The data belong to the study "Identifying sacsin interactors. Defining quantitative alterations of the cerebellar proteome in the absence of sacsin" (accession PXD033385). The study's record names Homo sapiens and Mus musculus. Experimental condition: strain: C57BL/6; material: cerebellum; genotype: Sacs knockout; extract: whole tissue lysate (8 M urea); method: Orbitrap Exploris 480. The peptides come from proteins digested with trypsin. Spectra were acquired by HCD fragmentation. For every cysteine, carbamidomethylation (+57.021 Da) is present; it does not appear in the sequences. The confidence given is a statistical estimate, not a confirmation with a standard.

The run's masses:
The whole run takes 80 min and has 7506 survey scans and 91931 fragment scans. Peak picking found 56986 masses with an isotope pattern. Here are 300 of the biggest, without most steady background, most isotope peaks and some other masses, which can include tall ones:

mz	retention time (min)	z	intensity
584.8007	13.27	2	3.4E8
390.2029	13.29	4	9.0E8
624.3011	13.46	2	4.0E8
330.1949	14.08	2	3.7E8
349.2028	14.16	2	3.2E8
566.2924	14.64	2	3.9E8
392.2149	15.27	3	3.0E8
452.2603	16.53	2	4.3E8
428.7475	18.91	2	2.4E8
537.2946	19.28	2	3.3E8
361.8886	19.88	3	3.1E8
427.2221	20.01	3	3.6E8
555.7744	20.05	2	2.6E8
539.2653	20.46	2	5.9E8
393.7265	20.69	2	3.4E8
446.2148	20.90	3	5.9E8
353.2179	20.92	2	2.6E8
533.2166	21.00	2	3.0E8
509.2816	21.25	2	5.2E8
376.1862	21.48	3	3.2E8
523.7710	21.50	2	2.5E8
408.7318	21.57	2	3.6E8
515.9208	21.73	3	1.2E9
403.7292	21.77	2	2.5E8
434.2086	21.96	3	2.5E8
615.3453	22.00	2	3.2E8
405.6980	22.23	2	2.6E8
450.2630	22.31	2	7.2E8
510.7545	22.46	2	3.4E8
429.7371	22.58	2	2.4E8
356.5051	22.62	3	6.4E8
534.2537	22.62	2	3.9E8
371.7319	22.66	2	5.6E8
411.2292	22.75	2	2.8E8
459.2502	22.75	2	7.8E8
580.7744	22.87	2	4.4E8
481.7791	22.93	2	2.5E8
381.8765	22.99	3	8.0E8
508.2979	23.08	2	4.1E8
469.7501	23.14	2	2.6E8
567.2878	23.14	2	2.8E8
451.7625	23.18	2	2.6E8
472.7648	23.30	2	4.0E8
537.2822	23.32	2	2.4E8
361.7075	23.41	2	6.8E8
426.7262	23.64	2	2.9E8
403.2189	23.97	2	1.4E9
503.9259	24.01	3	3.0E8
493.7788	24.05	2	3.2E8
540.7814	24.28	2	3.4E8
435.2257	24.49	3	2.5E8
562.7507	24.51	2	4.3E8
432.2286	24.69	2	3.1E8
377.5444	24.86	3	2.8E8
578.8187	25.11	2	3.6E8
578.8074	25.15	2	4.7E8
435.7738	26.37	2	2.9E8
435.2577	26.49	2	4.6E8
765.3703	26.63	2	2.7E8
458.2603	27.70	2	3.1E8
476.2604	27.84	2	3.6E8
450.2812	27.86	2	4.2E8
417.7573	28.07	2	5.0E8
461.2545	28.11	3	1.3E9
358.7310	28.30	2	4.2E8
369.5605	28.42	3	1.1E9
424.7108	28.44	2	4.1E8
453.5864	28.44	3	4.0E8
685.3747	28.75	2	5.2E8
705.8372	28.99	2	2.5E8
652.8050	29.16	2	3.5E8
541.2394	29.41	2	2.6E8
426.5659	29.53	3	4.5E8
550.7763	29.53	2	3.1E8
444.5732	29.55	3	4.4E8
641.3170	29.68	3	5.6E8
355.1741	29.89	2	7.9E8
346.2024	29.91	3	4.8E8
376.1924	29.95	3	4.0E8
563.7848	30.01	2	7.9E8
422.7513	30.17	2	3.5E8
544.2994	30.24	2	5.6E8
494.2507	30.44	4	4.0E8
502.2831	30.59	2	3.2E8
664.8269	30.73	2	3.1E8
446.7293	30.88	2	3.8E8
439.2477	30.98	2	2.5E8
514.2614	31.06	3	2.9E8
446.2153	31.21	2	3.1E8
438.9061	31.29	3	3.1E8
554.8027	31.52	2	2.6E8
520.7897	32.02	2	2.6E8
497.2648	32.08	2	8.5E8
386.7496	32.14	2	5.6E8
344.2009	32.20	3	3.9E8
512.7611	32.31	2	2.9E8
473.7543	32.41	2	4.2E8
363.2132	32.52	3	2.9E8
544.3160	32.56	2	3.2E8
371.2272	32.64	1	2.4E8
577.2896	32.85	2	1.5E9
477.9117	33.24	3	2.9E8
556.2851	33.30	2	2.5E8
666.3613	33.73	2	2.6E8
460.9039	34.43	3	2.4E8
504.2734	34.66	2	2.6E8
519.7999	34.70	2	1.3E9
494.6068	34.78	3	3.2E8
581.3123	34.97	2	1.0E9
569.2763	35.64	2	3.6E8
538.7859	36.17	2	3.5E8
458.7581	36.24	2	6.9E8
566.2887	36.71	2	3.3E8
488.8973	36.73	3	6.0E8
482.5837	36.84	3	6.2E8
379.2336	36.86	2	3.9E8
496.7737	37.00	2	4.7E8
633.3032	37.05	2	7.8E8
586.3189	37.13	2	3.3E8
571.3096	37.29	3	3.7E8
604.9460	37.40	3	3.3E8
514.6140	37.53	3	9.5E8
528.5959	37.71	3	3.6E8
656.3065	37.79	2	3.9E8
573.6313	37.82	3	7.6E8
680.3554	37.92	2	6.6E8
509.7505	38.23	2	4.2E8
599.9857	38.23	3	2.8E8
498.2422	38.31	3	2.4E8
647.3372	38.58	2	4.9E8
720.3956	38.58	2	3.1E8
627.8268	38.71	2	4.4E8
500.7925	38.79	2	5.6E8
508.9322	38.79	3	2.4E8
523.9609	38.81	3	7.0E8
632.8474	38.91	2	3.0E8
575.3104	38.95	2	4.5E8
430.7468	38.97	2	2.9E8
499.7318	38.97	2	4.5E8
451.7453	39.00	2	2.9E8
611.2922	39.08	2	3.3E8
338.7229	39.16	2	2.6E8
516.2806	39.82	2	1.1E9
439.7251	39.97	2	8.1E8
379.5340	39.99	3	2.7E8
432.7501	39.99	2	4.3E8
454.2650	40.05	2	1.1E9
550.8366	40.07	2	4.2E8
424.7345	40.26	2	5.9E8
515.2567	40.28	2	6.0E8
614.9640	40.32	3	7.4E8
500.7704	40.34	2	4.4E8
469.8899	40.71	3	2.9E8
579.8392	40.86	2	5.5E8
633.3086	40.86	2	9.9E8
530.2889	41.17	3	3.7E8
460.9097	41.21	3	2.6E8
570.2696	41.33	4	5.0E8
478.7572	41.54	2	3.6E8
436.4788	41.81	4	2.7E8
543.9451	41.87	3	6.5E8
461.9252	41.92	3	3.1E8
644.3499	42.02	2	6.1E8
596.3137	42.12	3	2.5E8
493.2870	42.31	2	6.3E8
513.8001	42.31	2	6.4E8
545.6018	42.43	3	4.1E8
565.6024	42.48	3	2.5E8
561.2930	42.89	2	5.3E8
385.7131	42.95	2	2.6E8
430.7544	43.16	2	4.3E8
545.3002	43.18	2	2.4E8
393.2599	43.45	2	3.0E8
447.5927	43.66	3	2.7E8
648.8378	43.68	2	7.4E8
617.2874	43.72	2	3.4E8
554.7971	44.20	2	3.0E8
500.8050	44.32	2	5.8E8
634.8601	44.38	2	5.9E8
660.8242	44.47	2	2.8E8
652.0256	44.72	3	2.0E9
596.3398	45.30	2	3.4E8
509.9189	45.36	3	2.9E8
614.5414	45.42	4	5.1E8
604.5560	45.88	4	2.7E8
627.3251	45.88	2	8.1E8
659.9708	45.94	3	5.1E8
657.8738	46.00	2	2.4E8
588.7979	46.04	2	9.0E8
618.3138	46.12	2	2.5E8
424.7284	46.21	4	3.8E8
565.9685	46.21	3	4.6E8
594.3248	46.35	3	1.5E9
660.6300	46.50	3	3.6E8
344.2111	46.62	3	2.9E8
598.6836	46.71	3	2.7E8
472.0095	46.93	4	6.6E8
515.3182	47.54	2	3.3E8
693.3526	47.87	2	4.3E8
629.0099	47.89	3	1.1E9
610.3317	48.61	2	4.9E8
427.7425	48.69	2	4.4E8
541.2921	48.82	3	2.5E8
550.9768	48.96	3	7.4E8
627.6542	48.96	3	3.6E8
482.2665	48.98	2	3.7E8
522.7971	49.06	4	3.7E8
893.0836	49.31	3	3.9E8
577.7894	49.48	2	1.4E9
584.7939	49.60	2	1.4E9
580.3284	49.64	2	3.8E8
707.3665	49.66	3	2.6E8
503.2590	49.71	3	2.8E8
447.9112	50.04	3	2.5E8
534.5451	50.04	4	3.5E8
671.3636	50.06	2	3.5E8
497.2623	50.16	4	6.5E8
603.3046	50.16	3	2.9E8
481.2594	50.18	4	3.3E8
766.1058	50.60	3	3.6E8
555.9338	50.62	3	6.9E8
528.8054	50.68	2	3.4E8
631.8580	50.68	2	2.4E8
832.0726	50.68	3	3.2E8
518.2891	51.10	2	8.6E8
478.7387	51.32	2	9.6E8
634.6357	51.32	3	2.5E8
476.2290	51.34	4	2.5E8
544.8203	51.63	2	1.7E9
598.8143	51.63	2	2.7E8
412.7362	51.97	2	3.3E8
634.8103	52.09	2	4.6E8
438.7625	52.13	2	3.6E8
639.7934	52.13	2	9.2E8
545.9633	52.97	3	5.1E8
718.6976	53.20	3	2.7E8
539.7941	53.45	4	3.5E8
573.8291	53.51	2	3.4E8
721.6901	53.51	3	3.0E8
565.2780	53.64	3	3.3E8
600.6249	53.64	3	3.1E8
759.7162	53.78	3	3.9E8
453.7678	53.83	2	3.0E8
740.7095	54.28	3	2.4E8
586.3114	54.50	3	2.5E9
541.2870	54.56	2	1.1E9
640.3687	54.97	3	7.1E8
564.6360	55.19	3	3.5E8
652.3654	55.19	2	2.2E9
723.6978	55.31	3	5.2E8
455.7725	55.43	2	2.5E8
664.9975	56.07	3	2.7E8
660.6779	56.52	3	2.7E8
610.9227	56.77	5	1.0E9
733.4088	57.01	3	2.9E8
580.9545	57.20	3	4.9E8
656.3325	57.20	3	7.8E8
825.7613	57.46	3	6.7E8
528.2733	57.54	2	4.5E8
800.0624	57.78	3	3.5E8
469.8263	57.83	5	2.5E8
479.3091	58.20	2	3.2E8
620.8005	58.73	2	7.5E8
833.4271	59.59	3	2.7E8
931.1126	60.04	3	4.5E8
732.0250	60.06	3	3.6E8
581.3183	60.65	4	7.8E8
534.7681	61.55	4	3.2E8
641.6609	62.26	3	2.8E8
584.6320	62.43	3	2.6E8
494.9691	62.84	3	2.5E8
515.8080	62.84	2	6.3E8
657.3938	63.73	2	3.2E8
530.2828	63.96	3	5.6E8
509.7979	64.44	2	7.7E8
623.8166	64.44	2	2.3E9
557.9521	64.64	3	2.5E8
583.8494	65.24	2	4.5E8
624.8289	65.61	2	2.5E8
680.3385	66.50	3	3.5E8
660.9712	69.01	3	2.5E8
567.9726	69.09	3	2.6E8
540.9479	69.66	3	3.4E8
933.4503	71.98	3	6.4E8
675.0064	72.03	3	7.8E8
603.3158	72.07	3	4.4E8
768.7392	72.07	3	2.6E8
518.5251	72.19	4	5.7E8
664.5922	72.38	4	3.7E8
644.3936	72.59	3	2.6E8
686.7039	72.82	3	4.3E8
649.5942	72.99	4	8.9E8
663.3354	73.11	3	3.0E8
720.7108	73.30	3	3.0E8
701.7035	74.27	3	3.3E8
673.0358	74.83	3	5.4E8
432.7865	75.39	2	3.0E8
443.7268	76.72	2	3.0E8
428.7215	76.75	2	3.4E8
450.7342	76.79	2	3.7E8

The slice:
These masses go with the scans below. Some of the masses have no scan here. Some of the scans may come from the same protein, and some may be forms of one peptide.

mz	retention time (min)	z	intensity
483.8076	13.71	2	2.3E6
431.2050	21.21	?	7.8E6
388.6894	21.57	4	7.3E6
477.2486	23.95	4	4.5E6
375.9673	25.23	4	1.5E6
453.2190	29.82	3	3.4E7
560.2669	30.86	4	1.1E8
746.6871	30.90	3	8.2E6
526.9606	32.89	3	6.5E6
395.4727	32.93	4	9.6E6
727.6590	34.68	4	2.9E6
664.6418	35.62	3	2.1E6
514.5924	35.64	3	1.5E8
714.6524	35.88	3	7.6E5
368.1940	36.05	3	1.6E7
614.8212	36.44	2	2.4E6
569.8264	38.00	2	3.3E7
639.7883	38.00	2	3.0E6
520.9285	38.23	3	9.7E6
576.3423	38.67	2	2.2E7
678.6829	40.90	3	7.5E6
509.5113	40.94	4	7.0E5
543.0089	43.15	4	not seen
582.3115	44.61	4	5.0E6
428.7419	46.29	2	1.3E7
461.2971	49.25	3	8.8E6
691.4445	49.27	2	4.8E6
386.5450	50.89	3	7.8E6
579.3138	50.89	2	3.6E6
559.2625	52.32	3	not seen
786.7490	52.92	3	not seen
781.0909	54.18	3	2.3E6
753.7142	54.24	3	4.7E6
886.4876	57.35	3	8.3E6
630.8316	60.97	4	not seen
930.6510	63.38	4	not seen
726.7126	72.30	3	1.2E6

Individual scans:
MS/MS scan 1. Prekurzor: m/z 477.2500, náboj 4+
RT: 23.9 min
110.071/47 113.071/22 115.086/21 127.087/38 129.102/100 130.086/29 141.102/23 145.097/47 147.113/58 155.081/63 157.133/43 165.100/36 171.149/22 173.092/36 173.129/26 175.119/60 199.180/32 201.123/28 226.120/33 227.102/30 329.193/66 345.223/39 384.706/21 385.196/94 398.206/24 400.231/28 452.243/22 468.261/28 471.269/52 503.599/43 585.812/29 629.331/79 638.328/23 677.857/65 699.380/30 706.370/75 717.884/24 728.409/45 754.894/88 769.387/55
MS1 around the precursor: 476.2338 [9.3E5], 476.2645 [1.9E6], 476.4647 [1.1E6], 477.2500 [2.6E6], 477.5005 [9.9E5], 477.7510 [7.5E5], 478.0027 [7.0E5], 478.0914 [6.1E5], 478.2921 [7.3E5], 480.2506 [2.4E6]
Marked peaks:
175.119  y1
329.193  y3
165.100  y3^2
400.231  y4
471.269  y5
585.812  y11^2
629.331  y12^2
677.857  y13^2
452.243  y13^3
706.370  y14^2
754.894  y15^2
503.599  y15^3
173.092  b2
398.206  b5
155.081  b2-18
145.097  a2
173.129  internal TV-28
201.123  internal TV
226.120  internal GPA
Peptide: ATGPAPGPSVDRETVAAPGR (0.99)
Protein: Microtubule-associated protein 6 (Map6, Q7TSJ2)

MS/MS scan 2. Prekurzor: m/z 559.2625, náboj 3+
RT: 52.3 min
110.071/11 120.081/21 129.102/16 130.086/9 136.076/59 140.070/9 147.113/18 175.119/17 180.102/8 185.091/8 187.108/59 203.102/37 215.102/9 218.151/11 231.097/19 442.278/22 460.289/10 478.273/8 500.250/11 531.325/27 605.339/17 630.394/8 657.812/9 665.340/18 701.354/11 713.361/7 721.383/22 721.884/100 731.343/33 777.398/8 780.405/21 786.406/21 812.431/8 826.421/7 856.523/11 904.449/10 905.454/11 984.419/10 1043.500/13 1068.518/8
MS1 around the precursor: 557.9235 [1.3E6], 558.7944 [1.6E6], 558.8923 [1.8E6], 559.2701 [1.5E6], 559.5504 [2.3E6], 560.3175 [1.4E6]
Marked peaks:
147.113  y1
218.151  y2
478.273  y4
657.812  y10^2
731.343  y11^2
215.102  b2
129.102  y1-18
130.086  y1-17
187.108  a2
120.081  imm F
136.076  imm Y
Peptide: DVFERDWYSPYAK (0.90)
Protein: Inactive phospholipase D5 (Pld5, Q3UNN8)

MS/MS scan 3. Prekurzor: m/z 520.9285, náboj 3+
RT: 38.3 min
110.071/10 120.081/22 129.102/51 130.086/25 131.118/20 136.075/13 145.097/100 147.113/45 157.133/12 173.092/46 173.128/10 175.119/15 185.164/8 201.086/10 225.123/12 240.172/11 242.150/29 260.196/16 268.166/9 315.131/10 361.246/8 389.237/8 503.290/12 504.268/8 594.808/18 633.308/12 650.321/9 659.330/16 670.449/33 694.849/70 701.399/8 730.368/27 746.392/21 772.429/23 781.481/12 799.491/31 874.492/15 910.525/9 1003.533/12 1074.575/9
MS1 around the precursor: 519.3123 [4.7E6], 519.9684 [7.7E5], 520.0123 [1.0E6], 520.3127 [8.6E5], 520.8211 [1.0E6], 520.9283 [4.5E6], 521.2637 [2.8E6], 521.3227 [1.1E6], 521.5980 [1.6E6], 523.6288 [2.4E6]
Marked peaks:
147.113  y1
260.196  y2
389.237  y3
504.268  y4
633.308  y5
746.392  y6
874.492  y7
1003.533  y8
1074.575  y9
594.808  y10^2
659.330  y11^2
694.849  y12^2
730.368  y13^2
173.092  b2
129.102  y1-18
130.086  y1-17
650.321  y11-18^2
145.097  a2
201.086  internal AE
315.131  internal AEN
Peptide: TAAENAEKIEDELK (0.99)
Protein: Leucine-rich repeat flightless-interacting protein 2 (Lrrfip2, A0A668KLE1)

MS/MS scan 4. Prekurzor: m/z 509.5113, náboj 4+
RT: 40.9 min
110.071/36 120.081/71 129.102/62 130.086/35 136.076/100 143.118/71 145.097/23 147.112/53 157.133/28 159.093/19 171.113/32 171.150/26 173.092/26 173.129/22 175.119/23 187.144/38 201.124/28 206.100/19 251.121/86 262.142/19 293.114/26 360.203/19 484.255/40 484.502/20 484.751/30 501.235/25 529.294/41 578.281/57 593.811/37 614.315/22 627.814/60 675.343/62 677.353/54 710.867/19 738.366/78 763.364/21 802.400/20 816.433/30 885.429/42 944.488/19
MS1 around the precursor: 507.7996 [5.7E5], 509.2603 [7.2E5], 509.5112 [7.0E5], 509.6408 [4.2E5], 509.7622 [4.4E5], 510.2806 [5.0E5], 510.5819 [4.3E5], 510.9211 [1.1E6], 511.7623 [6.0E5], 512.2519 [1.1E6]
Marked peaks:
147.112  y1
816.433  y7
944.488  y8
529.294  y9^2
593.811  y10^2
675.343  y11^2
710.867  y12^2
173.092  b2
501.235  b5
614.315  b6
129.102  y1-18
130.086  y1-17
145.097  a2
136.076  imm Y
Peptide: TAEAQLAYELQGAREQQK picked at isotope +1 (0.99)
Protein: Flotillin-2 (Flot2, Q60634)

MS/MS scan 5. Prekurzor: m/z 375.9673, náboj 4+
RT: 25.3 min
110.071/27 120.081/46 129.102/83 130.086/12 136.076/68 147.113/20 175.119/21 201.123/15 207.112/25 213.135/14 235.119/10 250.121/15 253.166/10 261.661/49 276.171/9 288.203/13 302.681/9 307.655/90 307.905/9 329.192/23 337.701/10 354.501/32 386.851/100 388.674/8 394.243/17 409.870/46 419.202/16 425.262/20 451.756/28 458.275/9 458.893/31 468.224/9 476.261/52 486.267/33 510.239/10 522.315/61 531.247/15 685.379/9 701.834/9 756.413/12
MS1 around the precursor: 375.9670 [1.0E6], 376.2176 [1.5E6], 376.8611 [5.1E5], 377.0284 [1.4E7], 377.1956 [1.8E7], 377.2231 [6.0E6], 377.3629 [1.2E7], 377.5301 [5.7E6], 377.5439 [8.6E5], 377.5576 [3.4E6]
Marked peaks:
147.113  y1
337.701  y6^2
394.243  y7^2
451.756  y8^2
486.267  b4
129.102  y1-18
130.086  y1-17
685.379  y12-18^2
253.166  b2-17
458.275  a4
Peptide: LRSELDIVRGNTK (0.90)
Protein: TOM1-like protein 2 (Tom1l2, Q5SRX1)

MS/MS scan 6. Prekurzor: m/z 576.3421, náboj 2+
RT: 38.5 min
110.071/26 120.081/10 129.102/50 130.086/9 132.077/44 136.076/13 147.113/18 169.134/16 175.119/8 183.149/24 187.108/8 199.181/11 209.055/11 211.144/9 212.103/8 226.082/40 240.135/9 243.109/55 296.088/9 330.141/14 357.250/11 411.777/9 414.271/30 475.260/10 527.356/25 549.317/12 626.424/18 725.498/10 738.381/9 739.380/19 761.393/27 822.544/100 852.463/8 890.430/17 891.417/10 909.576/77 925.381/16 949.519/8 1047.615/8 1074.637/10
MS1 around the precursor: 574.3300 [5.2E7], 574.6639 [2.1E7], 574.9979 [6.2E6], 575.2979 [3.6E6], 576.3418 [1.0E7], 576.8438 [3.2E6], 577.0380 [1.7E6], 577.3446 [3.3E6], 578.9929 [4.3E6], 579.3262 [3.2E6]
Marked peaks:
147.113  y1
357.250  y3
414.271  y4
527.356  y5
626.424  y6
725.498  y7
822.544  y8
411.777  y8^2
909.576  y9
243.109  b2
330.141  b3
129.102  y1-18
130.086  y1-17
226.082  b2-17
183.149  internal PI-28
211.144  internal PI
Peptide: NQSPVVLGPIK (0.99)
Protein: Microtubule-associated protein 6 (Map6, Q7TSJ2)

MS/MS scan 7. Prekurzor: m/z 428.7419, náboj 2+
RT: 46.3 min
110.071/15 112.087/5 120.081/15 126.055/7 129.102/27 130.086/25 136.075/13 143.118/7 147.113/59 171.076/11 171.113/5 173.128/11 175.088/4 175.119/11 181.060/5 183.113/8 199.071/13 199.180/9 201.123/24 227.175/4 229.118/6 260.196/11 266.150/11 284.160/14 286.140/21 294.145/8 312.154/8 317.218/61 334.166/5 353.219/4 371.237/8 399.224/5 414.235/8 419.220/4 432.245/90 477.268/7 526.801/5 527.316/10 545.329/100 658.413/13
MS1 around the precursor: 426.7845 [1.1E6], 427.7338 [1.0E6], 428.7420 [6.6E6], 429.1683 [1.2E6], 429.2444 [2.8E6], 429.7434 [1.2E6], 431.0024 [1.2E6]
Marked peaks:
147.113  y1
317.218  y3
545.329  y5
658.413  y6
199.071  b2
312.154  b3
129.102  y1-18
130.086  y1-17
201.123  y2-17
527.316  y5-18
181.060  b2-18
294.145  b3-18
171.076  a2
284.160  a3
143.118  internal VA-28
171.113  internal VA
229.118  internal EV
399.224  internal EVVA
Peptide: (-17.03)-QSLEVVAK (0.98)
Protein: Exportin-6 (Xpo6, Q924Z6)

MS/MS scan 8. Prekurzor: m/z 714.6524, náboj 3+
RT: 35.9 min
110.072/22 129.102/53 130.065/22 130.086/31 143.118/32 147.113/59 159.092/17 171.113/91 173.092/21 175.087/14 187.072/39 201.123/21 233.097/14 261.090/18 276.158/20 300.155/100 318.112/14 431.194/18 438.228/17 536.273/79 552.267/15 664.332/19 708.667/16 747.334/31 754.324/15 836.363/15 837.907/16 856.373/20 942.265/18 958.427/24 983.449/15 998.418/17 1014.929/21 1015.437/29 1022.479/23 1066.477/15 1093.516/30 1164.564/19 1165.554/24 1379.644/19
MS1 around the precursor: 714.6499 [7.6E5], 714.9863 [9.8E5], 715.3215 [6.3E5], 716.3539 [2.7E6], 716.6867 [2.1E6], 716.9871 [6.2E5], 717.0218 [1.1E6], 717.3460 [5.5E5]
Marked peaks:
147.113  y1
276.158  y2
536.273  y4
664.332  y5
1022.479  y8
1093.516  y9
1164.564  y10
1379.644  y12
747.334  y13^2
856.373  y14^2
1014.929  y17^2
171.113  b2
300.155  b3
431.194  b4
998.418  b17^2
129.102  y1-18
130.086  y1-17
143.118  a2
173.092  internal TA
187.072  internal GE
233.097  internal EM-28
261.090  internal EM
318.112  internal GEM
159.092  imm W
1015.437  y17^2+i
Peptide: LGEMW(+31.99)NNTAADDKQPYEK (0.90)
Protein: High mobility group protein B1 (Hmgb1, P63158)

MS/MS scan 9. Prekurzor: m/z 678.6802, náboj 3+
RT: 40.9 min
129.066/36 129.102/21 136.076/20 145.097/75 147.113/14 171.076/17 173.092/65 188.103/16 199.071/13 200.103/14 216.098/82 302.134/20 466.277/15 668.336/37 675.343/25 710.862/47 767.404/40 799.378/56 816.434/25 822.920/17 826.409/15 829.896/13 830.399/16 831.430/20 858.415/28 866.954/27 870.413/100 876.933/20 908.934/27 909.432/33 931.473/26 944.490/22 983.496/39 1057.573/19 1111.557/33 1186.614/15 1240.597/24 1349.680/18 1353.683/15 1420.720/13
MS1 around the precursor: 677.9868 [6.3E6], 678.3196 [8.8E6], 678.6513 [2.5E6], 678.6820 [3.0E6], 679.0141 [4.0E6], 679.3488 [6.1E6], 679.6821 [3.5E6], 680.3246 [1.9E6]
Marked peaks:
147.113  y1
816.434  y7
944.490  y8
1057.573  y9
1186.614  y10
1349.680  y11
675.343  y11^2
1420.720  y12
710.862  y12^2
767.404  y13^2
831.430  y14^2
866.954  y15^2
931.473  y16^2
173.092  b2
302.134  b3
129.102  y1-18
822.920  y14-17^2
830.399  b8-18
145.097  a2
129.066  internal GA
200.103  internal AQ
136.076  imm Y
Peptide: TAEAQLAYELQGAREQQK (0.99)
Protein: Flotillin-2 (Flot2, Q60634)

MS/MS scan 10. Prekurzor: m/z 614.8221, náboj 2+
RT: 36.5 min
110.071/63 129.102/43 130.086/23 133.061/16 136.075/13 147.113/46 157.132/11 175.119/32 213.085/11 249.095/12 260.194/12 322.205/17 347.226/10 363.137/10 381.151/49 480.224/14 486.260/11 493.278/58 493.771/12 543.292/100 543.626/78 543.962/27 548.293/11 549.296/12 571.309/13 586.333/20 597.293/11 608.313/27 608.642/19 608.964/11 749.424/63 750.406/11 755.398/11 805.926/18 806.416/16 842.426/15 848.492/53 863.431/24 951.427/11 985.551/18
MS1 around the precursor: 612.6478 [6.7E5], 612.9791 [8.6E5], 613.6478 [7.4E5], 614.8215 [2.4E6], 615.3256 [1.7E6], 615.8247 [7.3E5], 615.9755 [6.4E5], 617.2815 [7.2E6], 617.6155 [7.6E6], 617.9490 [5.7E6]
Marked peaks:
147.113  y1
260.194  y2
347.226  y3
549.296  y5
749.424  y7
848.492  y8
985.551  y9
493.278  y9^2
381.151  b3
480.224  b4
129.102  y1-18
130.086  y1-17
548.293  y10-18^2
363.137  b3-18
951.427  b9-18
110.071  imm H
Peptide: DQHVSIMASLK (0.99)
Protein: Microtubule-associated protein 6 (Map6, Q7TSJ2)

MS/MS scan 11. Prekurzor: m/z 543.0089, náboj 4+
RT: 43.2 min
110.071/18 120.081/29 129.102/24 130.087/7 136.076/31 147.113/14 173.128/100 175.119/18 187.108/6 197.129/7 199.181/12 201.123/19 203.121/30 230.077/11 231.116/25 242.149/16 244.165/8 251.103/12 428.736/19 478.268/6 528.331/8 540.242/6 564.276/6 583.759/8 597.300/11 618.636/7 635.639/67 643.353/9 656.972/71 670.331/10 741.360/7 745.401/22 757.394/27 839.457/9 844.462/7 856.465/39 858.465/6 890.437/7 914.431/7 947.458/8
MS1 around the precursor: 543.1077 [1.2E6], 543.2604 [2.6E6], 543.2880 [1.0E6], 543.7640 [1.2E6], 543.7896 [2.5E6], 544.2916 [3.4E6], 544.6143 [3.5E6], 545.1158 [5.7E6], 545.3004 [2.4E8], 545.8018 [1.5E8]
Marked peaks:
175.119  y1
540.242  y10^2
583.759  y11^2
618.636  y17^3
656.972  y18^3
201.123  b2
890.437  b8
173.128  a2
120.081  imm F
Peptide: SIDVDRGFLSGPM(+15.99)GSGMRDR (0.50); alternatively SIDVDRGFLSGPMGSGM(+15.99)RDR (0.35)
The peaks do not settle the modification site.
Protein: Myelin expression factor 2 (Myef2, Q8C854)

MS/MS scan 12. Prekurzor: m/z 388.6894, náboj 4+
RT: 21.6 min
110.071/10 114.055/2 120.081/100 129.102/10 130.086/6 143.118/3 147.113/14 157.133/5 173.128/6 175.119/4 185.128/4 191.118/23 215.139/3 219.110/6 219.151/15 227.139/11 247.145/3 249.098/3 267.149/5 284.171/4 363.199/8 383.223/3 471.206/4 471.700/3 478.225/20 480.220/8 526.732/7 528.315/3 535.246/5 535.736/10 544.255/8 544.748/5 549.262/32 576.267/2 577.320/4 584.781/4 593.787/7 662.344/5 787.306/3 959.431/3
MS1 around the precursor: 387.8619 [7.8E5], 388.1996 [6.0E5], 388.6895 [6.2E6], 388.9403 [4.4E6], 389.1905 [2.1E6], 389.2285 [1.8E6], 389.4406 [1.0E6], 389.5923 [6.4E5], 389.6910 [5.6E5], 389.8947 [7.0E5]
Marked peaks:
147.113  y1
284.171  y2
959.431  y7
480.220  y7^2
544.255  y8^2
593.787  y9^2
219.110  b2
129.102  y1-18
130.086  y1-17
267.149  y2-17
471.700  y7-17^2
535.246  y8-18^2
535.736  y8-17^2
584.781  y9-18^2
191.118  a2
219.151  internal FV-28
247.145  internal FV
110.071  imm H
120.081  imm F
Peptide: AFFVQTCREEHK (0.99)
Protein: High mobility group protein B1 (Hmgb1, P63158) (or a close relative)

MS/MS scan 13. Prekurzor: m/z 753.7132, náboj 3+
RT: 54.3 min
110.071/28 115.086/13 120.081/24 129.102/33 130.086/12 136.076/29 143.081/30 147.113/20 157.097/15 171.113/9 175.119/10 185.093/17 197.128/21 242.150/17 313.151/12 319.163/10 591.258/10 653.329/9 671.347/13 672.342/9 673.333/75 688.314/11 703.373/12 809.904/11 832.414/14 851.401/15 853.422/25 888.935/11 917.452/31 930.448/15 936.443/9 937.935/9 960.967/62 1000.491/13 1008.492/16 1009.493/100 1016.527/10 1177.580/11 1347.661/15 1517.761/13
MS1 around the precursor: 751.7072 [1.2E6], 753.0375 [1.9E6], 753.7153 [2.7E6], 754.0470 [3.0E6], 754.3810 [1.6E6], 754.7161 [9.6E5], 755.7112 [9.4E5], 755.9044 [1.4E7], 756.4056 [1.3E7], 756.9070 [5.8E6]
Marked peaks:
147.113  y1
1347.661  y11
1517.761  y13
809.904  y14^2
853.422  y15^2
888.935  y16^2
917.452  y17^2
960.967  y18^2
1009.493  y19^2
673.333  y19^3
143.081  b2
242.150  b3
129.102  y1-18
130.086  y1-17
1000.491  y19-18^2
115.086  a2
157.097  internal PS-28
171.113  internal AV
185.093  internal PS
197.128  internal VP
313.151  internal PSGA
136.076  imm Y
Peptide: AAVPSGASTGIYE(-18.01)ALELRDNDK (0.20); alternatively AAVPSGASTGIYEALELRDND(-18.01)K (0.20); alternatively AAVPSGASTGIYEALELRD(-18.01)NDK (0.20); alternatively AAVPSGASTGIYEALE(-18.01)LRDNDK (0.20); alternatively anything else (0.20)
The peaks do not settle the modification site.
Protein: Alpha-enolase (Eno1, P17182)

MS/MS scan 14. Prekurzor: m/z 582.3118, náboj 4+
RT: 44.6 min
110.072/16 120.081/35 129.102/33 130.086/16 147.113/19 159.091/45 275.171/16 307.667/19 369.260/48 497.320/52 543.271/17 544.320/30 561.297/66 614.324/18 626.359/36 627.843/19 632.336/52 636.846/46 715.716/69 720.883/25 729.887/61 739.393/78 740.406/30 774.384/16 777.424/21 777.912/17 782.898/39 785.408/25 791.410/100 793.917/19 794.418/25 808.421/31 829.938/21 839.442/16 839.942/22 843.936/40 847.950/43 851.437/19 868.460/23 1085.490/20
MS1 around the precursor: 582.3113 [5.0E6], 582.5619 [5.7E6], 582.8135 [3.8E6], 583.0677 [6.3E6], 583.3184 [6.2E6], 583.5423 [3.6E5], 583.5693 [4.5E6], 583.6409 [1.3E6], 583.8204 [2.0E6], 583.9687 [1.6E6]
Marked peaks:
147.113  y1
275.171  y2
561.297  y5
632.336  y6
636.846  y11^2
729.887  y12^2
793.917  y13^2
369.260  b3
497.320  b4
626.359  b5
740.406  b6
868.460  b7
791.410  b12^2
847.950  b13^2
129.102  y1-18
130.086  y1-17
614.324  y6-18
307.667  y6-18^2
627.843  y11-18^2
720.883  y12-18^2
785.408  y13-17^2
851.437  b7-17
782.898  b12-17^2
839.442  b13-17^2
159.091  imm W
794.418  y13^2+i
839.942  b13-17^2+i
Peptide: RLVQENQWLREELAGTQQK (0.99)
Protein: Kinesin light chain 2 (Klc2, O88448)

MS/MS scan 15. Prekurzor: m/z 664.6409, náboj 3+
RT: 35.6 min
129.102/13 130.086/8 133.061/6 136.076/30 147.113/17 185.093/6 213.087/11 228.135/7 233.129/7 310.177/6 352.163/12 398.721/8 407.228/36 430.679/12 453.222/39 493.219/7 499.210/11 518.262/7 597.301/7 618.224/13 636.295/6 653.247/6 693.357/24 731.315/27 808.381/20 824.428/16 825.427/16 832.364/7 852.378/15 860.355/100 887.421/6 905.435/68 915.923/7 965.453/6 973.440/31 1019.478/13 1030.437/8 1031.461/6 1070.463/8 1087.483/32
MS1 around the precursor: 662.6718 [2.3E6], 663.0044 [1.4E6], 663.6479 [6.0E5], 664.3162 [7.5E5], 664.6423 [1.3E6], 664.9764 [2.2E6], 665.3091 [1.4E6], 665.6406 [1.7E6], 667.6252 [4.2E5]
Marked peaks:
147.113  y1
310.177  y2
407.228  y3
693.357  y6
808.381  y7
905.435  y8
453.222  y8^2
1019.478  y9
618.224  b5
731.315  b6
860.355  b7
430.679  b7^2
973.440  b8
1087.483  b9
129.102  y1-18
130.086  y1-17
518.262  y4-17
887.421  y8-18
1070.463  b9-17
832.364  a7
185.093  internal PD-28
213.087  internal PD
228.135  internal IN
136.076  imm Y
Peptide: DCDRAIEINPDSAQPYK (0.99)
Protein: Hsc70-interacting protein (St13, Q99L47) (or a close relative)

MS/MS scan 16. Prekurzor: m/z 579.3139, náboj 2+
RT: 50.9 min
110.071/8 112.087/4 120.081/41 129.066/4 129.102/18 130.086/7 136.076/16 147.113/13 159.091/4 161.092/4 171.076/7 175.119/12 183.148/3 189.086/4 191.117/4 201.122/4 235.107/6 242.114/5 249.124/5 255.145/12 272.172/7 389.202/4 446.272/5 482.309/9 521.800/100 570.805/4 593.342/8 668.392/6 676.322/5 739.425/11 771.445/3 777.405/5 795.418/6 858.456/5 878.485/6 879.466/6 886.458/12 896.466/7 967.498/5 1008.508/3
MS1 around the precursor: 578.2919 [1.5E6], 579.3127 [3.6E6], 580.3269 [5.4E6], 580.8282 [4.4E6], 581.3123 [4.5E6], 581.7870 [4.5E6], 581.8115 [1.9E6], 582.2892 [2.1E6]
Marked peaks:
175.119  y1
272.172  y2
482.309  y4
668.392  y5
739.425  y6
521.800  y8^2
676.322  b5
886.458  b7
255.145  y2-17
235.107  a2
570.805  parent-17^2
112.087  imm R-17
120.081  imm F
159.091  imm W
Peptide: DFRAWPLPR (0.99)
Protein: Microtubule-associated protein 6 (Map6, Q7TSJ2)

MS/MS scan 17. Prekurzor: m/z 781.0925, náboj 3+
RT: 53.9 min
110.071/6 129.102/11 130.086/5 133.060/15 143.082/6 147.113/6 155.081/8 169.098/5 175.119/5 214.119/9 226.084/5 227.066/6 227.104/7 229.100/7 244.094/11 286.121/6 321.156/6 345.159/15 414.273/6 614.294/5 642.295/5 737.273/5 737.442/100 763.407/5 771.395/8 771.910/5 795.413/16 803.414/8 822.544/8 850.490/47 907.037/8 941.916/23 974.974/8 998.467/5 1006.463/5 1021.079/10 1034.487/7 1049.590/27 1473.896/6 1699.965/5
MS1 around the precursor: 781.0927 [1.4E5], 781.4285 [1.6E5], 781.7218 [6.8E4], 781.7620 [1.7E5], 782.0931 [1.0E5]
Against scan 6, this peptide measures about 1189.59 Da heavier. Shared peaks include scan 6's y1, y4 and y8.
Marked peaks:
147.113  y1
414.273  y4
822.544  y8
1473.896  y14
737.442  y14^2
1699.965  y16
850.490  y16^2
907.037  y17^2
1021.079  y19^2
1049.590  y20^2
244.094  b2
642.295  b6
129.102  y1-18
130.086  y1-17
226.084  b2-18
227.066  b2-17
614.294  a6
155.081  internal GP
227.104  internal PE
229.100  internal PM
286.121  internal GPM
Peptide: DQGPMLPEPPKNQSPVVLGPIK (0.90)
Protein: Microtubule-associated protein 6 (Map6, Q7TSJ2)

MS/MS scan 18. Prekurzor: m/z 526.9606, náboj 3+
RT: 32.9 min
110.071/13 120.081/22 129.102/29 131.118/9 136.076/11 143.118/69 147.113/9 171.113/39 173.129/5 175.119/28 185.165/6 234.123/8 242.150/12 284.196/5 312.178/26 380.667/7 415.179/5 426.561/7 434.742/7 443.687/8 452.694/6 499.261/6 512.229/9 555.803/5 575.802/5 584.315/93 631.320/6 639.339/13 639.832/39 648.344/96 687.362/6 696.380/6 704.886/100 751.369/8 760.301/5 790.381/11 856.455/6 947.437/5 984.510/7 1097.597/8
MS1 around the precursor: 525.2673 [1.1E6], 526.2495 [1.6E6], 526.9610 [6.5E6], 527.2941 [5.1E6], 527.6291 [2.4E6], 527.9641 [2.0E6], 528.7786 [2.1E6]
Marked peaks:
175.119  y1
312.178  y2
434.742  y7^2
499.261  y8^2
555.803  y9^2
584.315  y10^2
648.344  y11^2
704.886  y12^2
171.113  b2
284.196  b3
575.802  y10-17^2
639.339  y11-18^2
639.832  y11-17^2
143.118  a2
242.150  internal IQ
110.071  imm H
Peptide: AVIQGLETLRGEHR (0.99)
Protein: Kinesin light chain 2 (Klc2, O88448)

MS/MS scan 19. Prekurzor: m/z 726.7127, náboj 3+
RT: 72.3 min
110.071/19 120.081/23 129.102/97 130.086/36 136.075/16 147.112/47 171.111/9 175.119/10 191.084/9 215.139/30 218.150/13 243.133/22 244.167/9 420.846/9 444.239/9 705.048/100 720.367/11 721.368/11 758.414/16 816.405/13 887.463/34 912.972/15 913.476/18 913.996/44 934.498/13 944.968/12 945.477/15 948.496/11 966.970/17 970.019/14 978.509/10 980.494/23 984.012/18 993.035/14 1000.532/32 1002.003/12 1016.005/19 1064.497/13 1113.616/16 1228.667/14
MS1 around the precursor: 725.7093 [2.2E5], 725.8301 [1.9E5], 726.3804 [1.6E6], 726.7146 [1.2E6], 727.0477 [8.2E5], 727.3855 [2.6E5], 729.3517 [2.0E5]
Marked peaks:
147.112  y1
218.150  y2
1064.497  y9
816.405  y14^2
758.414  b6
887.463  b7
444.239  b7^2
1000.532  b8
1113.616  b9
1228.667  b10
944.968  b15^2
980.494  b16^2
1016.005  b17^2
129.102  y1-18
130.086  y1-17
705.048  parent-64^3
720.367  parent-18^3
136.075  imm Y
945.477  b15^2+i
Peptide: YLRIPDEIIDM(+15.99)VREEAAK picked at isotope +1 (0.99)
Protein: U6 snRNA-associated Sm-like protein LSm4 (Lsm4, Q9QXA5)

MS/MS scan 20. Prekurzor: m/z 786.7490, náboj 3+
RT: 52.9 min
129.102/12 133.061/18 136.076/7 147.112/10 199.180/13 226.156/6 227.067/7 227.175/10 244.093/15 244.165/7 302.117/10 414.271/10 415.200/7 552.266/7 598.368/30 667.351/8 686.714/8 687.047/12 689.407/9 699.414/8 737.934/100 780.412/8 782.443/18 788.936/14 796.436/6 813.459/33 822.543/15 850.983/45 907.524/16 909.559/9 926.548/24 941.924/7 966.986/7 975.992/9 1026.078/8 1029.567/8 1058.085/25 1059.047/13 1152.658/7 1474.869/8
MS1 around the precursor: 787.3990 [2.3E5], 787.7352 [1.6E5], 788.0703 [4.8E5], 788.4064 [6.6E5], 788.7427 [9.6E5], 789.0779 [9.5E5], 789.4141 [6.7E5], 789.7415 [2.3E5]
Compared with scan 17, the neutral mass is about 16.97 Da heavier. Recurring here: scan 17's b2, y1, y4 and y8. Moved by the same mass, divided by the ion's charge: scan 17's y19^2 to 1029.567, y20^2 to 1058.085.
Marked peaks:
147.112  y1
414.271  y4
822.543  y8
1152.658  y11
689.407  y13^2
1474.869  y14
737.934  y14^2
850.983  y16^2
907.524  y17^2
1029.567  y19^2
686.714  y19^3
1058.085  y20^2
244.093  b2
129.102  y1-18
1026.078  y20-64^2
227.067  b2-17
226.156  internal PK
302.117  internal GPM(+15.99)
415.200  internal GPM(+15.99)L
687.047  y19^3+i
Peptide: DQGPM(+15.99)LPEPPKN(+0.98)QSPVVLGPIK (0.65); alternatively DQGPM(+15.99)LPEPPKNQ(+0.98)SPVVLGPIK (0.20); alternatively DQGP(+15.99)MLPEPPKN(+0.98)QSPVVLGPIK (0.10)
The peaks do not settle the modification site.
Protein: Microtubule-associated protein 6 (Map6, Q7TSJ2)

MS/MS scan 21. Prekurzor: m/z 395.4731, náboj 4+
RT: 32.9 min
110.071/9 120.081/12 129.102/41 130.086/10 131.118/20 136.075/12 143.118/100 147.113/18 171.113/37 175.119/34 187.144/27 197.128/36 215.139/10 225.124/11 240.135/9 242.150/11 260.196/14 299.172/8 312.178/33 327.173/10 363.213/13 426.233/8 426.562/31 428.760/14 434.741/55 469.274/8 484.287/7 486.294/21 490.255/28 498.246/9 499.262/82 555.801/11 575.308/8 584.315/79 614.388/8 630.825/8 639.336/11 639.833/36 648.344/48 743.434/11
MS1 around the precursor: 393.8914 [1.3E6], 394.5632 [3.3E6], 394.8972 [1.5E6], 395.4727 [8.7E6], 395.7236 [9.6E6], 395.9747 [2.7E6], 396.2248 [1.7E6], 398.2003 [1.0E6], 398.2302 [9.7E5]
The same neutral mass as scan 18, in a different charge state and at about the same time. Shared peaks include that scan's b2, y1, y2, y7^2, y8^2, y9^2, y10^2 and y11^2.
Marked peaks:
175.119  y1
312.178  y2
498.246  y4
434.741  y7^2
499.262  y8^2
555.801  y9^2
584.315  y10^2
648.344  y11^2
171.113  b2
469.274  b5
490.255  y8-18^2
575.308  y10-18^2
639.336  y11-18^2
639.833  y11-17^2
143.118  a2
187.144  internal TL-28
197.128  internal TL-18
215.139  internal TL
242.150  internal IQ
299.172  internal IQG
110.071  imm H
Peptide: AVIQGLETLRGEHR (0.99)
Protein: Kinesin light chain 2 (Klc2, O88448)

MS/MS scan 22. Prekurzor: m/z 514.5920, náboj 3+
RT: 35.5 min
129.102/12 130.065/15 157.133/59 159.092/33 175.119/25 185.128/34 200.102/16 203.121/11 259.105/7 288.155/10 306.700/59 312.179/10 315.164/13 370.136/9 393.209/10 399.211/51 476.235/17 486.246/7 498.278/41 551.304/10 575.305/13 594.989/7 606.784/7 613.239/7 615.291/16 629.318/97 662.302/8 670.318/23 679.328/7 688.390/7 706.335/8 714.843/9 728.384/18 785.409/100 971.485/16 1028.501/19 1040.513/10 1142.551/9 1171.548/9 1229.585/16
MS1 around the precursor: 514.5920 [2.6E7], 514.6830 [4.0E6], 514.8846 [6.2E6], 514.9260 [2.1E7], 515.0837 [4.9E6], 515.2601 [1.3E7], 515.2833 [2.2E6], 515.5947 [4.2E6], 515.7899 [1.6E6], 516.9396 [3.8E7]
Marked peaks:
175.119  y1
312.179  y2
399.211  y3
498.278  y4
629.318  y5
315.164  y5^2
728.384  y6
785.409  y7
393.209  y7^2
971.485  y8
486.246  y8^2
1028.501  y9
1142.551  y10
1229.585  y11
615.291  y11^2
679.328  y12^2
714.843  y13^2
185.128  b2
606.784  y11-17^2
670.318  y12-18^2
706.335  y13-17^2
157.133  a2
200.102  internal AQ
259.105  internal SNG
159.092  imm W
Peptide: LAQSNGWGVMVSHR (0.99)
Protein: Alpha-enolase (Eno1, P17182) (or a close relative)

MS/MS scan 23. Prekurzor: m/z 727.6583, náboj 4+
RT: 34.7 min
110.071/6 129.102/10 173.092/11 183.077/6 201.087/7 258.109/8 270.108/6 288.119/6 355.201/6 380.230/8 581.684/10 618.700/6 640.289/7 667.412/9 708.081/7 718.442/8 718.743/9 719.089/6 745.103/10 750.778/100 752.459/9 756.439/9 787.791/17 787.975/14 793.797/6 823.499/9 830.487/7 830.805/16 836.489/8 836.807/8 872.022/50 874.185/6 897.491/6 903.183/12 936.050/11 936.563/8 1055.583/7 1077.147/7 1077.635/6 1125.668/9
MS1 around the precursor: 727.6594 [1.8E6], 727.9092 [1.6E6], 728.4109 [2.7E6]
Marked peaks:
667.412  y12^2
752.459  y14^2
787.975  y15^2
823.499  y16^2
872.022  y17^2
581.684  y17^3
936.050  y18^2
1077.147  y21^2
1125.668  y22^2
750.778  y22^3
793.797  y23^3
836.489  y24^3
874.185  y25^3
903.183  y26^3
201.087  b2
288.119  b3
129.102  y1-18
183.077  b2-18
270.108  b3-18
640.289  b6-18
173.092  a2
258.109  internal QE
380.230  internal PPGK
Peptide: EASLQEPPGKQPAAGLPGRPVSRVPQLK (0.90)
Protein: Microtubule-associated protein tau (Mapt, P10637)

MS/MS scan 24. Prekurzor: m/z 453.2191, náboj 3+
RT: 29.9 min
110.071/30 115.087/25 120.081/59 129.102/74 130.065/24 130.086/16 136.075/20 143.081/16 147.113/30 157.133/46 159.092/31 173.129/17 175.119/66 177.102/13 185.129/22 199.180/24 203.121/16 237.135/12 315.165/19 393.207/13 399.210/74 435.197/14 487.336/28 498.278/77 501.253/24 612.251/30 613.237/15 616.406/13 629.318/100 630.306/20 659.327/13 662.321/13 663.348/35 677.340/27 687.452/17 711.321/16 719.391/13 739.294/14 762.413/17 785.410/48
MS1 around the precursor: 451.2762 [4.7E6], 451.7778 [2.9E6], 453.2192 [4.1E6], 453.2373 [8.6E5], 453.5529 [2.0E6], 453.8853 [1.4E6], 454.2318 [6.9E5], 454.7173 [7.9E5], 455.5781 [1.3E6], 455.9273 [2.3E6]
Compared with scan 22, this peptide measures about 184.12 Da lighter. Shared peaks include that scan's y1, y3, y4, y5, y5^2, y7 and y7^2.
Marked peaks:
175.119  y1
399.210  y3
498.278  y4
629.318  y5
315.165  y5^2
785.410  y7
393.207  y7^2
612.251  b6-18
613.237  b6-17
711.321  b7-18
110.071  imm H
159.092  imm W
Peptide: QSNGWGVMVSHR (0.90)
Protein: Alpha-enolase (Eno1, P17182) (or a close relative)

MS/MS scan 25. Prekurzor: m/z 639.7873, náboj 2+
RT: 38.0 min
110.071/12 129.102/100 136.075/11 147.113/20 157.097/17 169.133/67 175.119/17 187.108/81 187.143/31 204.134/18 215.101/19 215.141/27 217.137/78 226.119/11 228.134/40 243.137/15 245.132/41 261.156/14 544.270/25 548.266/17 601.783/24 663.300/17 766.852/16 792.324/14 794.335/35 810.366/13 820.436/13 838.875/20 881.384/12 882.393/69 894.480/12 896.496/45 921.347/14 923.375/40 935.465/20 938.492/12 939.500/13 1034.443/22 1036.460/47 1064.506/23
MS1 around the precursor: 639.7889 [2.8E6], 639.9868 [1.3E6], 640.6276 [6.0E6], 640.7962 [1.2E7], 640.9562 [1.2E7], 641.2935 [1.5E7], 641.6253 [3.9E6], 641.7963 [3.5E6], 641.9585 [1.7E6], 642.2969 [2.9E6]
Marked peaks:
147.113  y1
261.156  y2
548.266  y5
792.324  y7
1034.443  y9
245.132  b2
129.102  y1-18
217.137  a2
Peptide: LMIEM(+15.99)D(-18.01)GTENK (0.45); alternatively LMIE(-18.01)M(+15.99)DGTENK (0.35); alternatively anything else (0.20)
The peaks do not settle the modification site.
Protein: Alpha-enolase (Eno1, P17182)

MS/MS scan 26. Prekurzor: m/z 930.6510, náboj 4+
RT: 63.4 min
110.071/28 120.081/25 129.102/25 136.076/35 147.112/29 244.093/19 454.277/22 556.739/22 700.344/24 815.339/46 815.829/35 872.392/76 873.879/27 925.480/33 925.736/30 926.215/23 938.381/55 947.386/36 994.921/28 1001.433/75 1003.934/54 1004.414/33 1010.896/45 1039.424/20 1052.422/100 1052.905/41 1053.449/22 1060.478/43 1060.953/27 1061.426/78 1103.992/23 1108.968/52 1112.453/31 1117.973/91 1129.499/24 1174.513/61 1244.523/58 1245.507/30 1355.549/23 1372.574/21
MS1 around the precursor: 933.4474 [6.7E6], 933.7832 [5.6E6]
Marked peaks:
147.112  y1
454.277  y4
700.344  y6
872.392  y8
1129.499  y10
1244.523  y11
1372.574  y12
1001.433  b8
1010.896  b17^2
1061.426  b18^2
1117.973  b19^2
1174.513  b20^2
129.102  y1-18
556.739  y10-17^2
1355.549  y12-17
1052.422  b18-18^2
1052.905  b18-17^2
1108.968  b19-18^2
244.093  internal QD
110.071  imm H
120.081  imm F
136.076  imm Y
Peptide: (+42.01)-ADPRQEFDTMEDHAGDYTLLQDQEGDMDHGLK (0.90)
Protein: Microtubule-associated protein tau (Mapt, P10637)

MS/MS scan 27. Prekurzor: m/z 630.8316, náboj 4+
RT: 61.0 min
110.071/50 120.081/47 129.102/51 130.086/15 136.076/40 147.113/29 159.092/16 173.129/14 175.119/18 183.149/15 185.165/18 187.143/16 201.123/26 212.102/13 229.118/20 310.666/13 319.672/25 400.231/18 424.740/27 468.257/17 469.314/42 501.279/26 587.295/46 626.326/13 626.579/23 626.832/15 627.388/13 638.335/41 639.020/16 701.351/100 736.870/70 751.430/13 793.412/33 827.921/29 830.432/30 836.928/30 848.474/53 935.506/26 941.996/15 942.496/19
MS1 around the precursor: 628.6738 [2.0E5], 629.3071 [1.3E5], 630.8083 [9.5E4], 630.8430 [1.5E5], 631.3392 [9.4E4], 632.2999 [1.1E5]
Marked peaks:
175.119  y1
400.231  y3
501.279  y4
638.335  y5
319.672  y5^2
848.474  y7
424.740  y7^2
935.506  y8
468.257  y8^2
587.295  b10^2
701.351  b12^2
736.870  b13^2
793.412  b14^2
836.928  b15^2
941.996  b17^2
310.666  y5-18^2
827.921  b15-18^2
626.326  parent-18^4
626.579  parent-17^4
173.129  internal LS-28
201.123  internal LS
229.118  internal DL
110.071  imm H
120.081  imm F
626.832  parent-17^4+i
942.496  b17^2+i
Peptide: RRGIEFPMADLDALSPIHTPQR (0.90)
Protein: TOM1-like protein 2 (Tom1l2, Q5SRX1)

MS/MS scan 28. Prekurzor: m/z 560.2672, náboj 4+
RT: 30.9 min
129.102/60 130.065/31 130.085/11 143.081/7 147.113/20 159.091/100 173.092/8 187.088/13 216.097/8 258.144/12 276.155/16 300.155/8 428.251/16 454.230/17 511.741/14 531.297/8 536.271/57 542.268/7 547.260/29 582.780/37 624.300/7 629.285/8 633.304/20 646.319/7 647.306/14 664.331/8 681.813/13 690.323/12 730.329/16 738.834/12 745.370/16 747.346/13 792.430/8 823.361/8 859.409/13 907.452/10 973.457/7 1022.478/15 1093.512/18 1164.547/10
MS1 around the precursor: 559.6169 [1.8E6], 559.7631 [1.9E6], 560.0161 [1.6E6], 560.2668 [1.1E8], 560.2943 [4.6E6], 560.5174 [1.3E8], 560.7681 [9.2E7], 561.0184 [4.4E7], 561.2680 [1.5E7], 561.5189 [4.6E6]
Relative to scan 8, this peptide measures about 96.10 Da heavier. The peaks in common include that scan's y1, y2, y4, y5, y8, y9, y10 and y13^2.
Marked peaks:
147.113  y1
276.155  y2
536.271  y4
664.331  y5
792.430  y6
907.452  y7
454.230  y7^2
1022.478  y8
511.741  y8^2
1093.512  y9
547.260  y9^2
1164.547  y10
582.780  y10^2
633.304  y11^2
690.323  y12^2
747.346  y13^2
428.251  b4
745.370  b6
859.409  b7
973.457  b8
129.102  y1-18
130.085  y1-17
258.144  y2-18
646.319  y5-18
647.306  y5-17
624.300  y11-18^2
681.813  y12-17^2
738.834  y13-17^2
542.268  b5-17
143.081  internal AA
173.092  internal TA
216.097  internal NT
300.155  internal LGE
159.091  imm W
Peptide: KLGEMWNNTAADDKQPYEK (0.99)
Protein: High mobility group protein B1 (Hmgb1, P63158)

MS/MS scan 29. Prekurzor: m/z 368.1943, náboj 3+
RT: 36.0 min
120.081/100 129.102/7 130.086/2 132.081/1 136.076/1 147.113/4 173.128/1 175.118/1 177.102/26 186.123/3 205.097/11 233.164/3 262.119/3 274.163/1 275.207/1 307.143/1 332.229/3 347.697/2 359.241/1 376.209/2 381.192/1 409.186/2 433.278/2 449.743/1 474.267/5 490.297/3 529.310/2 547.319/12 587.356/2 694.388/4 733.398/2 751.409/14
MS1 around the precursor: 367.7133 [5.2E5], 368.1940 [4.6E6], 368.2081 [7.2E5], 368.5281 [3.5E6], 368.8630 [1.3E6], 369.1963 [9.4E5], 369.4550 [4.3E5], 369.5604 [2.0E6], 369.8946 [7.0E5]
Marked peaks:
147.113  y1
275.207  y2
332.229  y3
433.278  y4
490.297  y5
547.319  y6
274.163  y6^2
694.388  y7
347.697  y7^2
751.409  y8
376.209  y8^2
449.743  y9^2
205.097  b2
409.186  b4
129.102  y1-18
130.086  y1-17
529.310  y6-18
733.398  y8-18
177.102  a2
381.192  a4
186.123  internal GK
262.119  internal GFG
120.081  imm F
Peptide: FGFGFGGTGKK (0.99)
Protein: ATP-dependent RNA helicase DDX1 (Ddx1, Q91VR5)

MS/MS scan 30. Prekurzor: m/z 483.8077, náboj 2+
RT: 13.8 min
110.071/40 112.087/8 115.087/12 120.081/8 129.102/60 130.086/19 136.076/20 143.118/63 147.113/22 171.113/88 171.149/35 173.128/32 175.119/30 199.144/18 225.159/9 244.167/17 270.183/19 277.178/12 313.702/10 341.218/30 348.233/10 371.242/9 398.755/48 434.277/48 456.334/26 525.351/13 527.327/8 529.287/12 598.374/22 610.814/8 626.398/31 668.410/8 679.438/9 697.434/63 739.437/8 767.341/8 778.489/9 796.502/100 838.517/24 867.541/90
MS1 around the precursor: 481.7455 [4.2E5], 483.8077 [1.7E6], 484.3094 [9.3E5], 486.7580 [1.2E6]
Marked peaks:
147.113  y1
244.167  y2
341.218  y3
697.434  y6
796.502  y7
398.755  y7^2
867.541  y8
434.277  y8^2
171.113  b2
270.183  b3
525.351  b5
626.398  b6
313.702  b6^2
129.102  y1-18
130.086  y1-17
778.489  y7-18
143.118  a2
171.149  internal VV-28
199.144  internal VV
112.087  imm R-17
Peptide: VAVVRTPPK (0.99)
Protein: Microtubule-associated protein tau (Mapt, P10637)

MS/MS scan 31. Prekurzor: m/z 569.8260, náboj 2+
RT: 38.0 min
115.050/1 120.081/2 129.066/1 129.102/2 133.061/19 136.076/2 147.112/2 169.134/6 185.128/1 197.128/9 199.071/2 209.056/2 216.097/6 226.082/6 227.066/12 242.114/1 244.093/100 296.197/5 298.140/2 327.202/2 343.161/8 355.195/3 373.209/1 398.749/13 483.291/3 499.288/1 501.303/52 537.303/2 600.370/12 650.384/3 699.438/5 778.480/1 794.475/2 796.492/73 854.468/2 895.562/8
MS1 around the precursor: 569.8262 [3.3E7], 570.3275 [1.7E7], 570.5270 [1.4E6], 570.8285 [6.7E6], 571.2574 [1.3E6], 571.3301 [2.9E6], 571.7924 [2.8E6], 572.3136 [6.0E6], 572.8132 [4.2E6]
Marked peaks:
147.112  y1
501.303  y5
600.370  y6
699.438  y7
796.492  y8
398.749  y8^2
895.562  y9
244.093  b2
343.161  b3
129.102  y1-18
483.291  y5-18
778.480  y8-18
226.082  b2-18
227.066  b2-17
216.097  a2
169.134  internal VP-28
197.128  internal VP
242.114  internal PGS
296.197  internal VPV
355.195  internal PGSL
537.303  internal PVVPGS
Peptide: DQVPVVPGSLK (0.99)
Protein: Microtubule-associated protein 6 (Map6, Q7TSJ2)

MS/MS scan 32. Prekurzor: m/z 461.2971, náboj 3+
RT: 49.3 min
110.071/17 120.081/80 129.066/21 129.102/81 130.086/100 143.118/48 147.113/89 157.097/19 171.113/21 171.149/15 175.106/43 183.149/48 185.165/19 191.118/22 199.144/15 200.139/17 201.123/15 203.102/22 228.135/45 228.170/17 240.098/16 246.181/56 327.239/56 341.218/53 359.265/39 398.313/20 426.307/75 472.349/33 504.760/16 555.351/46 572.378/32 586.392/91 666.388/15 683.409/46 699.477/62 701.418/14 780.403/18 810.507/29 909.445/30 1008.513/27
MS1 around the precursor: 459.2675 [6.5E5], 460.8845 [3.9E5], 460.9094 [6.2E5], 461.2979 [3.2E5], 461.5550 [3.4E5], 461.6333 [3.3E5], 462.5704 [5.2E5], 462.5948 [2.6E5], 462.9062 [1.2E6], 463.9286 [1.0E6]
Marked peaks:
147.113  y1
246.181  y2
359.265  y3
472.349  y4
586.392  y5
699.477  y6
228.170  b2
327.239  b3
426.307  b4
555.351  b5
683.409  b6
129.102  y1-18
130.086  y1-17
810.507  y7-17
666.388  b6-17
398.313  a4
171.149  internal VV-28
199.144  internal VV
200.139  internal LN-28
228.135  internal LN
341.218  internal LNL
Peptide: KVVVEQLNLLVK (0.99)
Protein: Mannose-6-phosphate isomerase (Mpi, Q924M7)

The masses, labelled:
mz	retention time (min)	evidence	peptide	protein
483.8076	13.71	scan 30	VAVVRTPPK	Mapt
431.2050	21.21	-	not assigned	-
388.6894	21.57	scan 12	AFFVQTCREEHK	Hmgb1 (or a close relative)
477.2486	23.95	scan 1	ATGPAPGPSVDRETVAAPGR	Map6
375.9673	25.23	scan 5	LRSELDIVRGNTK	Tom1l2
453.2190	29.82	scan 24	QSNGWGVMVSHR	Eno1 (or a close relative)
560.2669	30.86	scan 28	KLGEMWNNTAADDKQPYEK	Hmgb1
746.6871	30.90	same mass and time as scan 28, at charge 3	KLGEMWNNTAADDKQPYEK	Hmgb1
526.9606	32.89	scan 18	AVIQGLETLRGEHR	Klc2
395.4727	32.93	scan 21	AVIQGLETLRGEHR	Klc2
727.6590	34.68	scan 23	EASLQEPPGKQPAAGLPGRPVSRVPQLK	Mapt
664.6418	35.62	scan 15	DCDRAIEINPDSAQPYK	St13 (or a close relative)
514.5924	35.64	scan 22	LAQSNGWGVMVSHR	Eno1 (or a close relative)
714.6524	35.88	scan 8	LGEMW(+31.99)NNTAADDKQPYEK	Hmgb1
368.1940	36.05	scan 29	FGFGFGGTGKK	Ddx1
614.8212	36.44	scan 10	DQHVSIMASLK	Map6
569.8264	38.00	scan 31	DQVPVVPGSLK	Map6
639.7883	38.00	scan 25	LMIEM(+15.99)D(-18.01)GTENK (site uncertain)	Eno1
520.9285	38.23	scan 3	TAAENAEKIEDELK	Lrrfip2
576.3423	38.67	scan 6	NQSPVVLGPIK	Map6
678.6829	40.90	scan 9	TAEAQLAYELQGAREQQK	Flot2
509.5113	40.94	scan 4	TAEAQLAYELQGAREQQK picked at isotope +1	Flot2
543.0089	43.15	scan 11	SIDVDRGFLSGPM(+15.99)GSGMRDR (site uncertain)	Myef2
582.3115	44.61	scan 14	RLVQENQWLREELAGTQQK	Klc2
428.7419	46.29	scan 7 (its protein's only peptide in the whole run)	(-17.03)-QSLEVVAK	Xpo6 (rests on one peptide)
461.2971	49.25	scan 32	KVVVEQLNLLVK	Mpi
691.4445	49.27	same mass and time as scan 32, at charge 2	KVVVEQLNLLVK	Mpi
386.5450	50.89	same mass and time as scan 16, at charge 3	DFRAWPLPR	Map6
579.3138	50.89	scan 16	DFRAWPLPR	Map6
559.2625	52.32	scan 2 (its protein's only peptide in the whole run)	DVFERDWYSPYAK	Pld5 (rests on one peptide)
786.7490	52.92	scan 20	DQGPM(+15.99)LPEPPKN(+0.98)QSPVVLGPIK (site uncertain)	Map6
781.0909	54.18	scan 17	DQGPMLPEPPKNQSPVVLGPIK	Map6
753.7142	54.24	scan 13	AAVPSGASTGIYE(-18.01)ALELRDNDK (site uncertain)	Eno1
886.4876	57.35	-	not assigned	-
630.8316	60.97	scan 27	RRGIEFPMADLDALSPIHTPQR	Tom1l2
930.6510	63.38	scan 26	(+42.01)-ADPRQEFDTMEDHAGDYTLLQDQEGDMDHGLK	Mapt
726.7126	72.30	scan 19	YLRIPDEIIDM(+15.99)VREEAAK picked at isotope +1	Lsm4

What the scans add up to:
- Scans 1, 6, 10, 16, 17, 20 and 31: 6 peptides of Microtubule-associated protein 6 (Map6, Q7TSJ2). These scans cover residues 78-97, 157-165, 619-629, 740-750 and 819-840 of its 906 residues.
- Scans 5 and 27: 2 peptides of TOM1-like protein 2 (Tom1l2, Q5SRX1). These scans cover residues 146-167 and 224-236 of its 507 residues.
- Scans 8, 12 and 28: 3 peptides of High mobility group protein B1 (Hmgb1, P63158). These scans cover residues 17-28 and 128-146 of its 215 residues. 1 of the peptides could also come from a close relative.
- Scans 13, 22, 24 and 25: 4 peptides of Alpha-enolase (Eno1, P17182). These scans cover residues 33-54, 93-103 and 359-372 of its 434 residues. 2 of the peptides could also come from a close relative.
- Scans 14, 18 and 21: 2 peptides of Kinesin light chain 2 (Klc2, O88448). These scans cover residues 23-36 and 101-119 of its 599 residues.
- Scans 23, 26 and 30: 3 peptides of Microtubule-associated protein tau (Mapt, P10637). These scans cover residues 2-33, 323-350 and 518-526 of its 733 residues.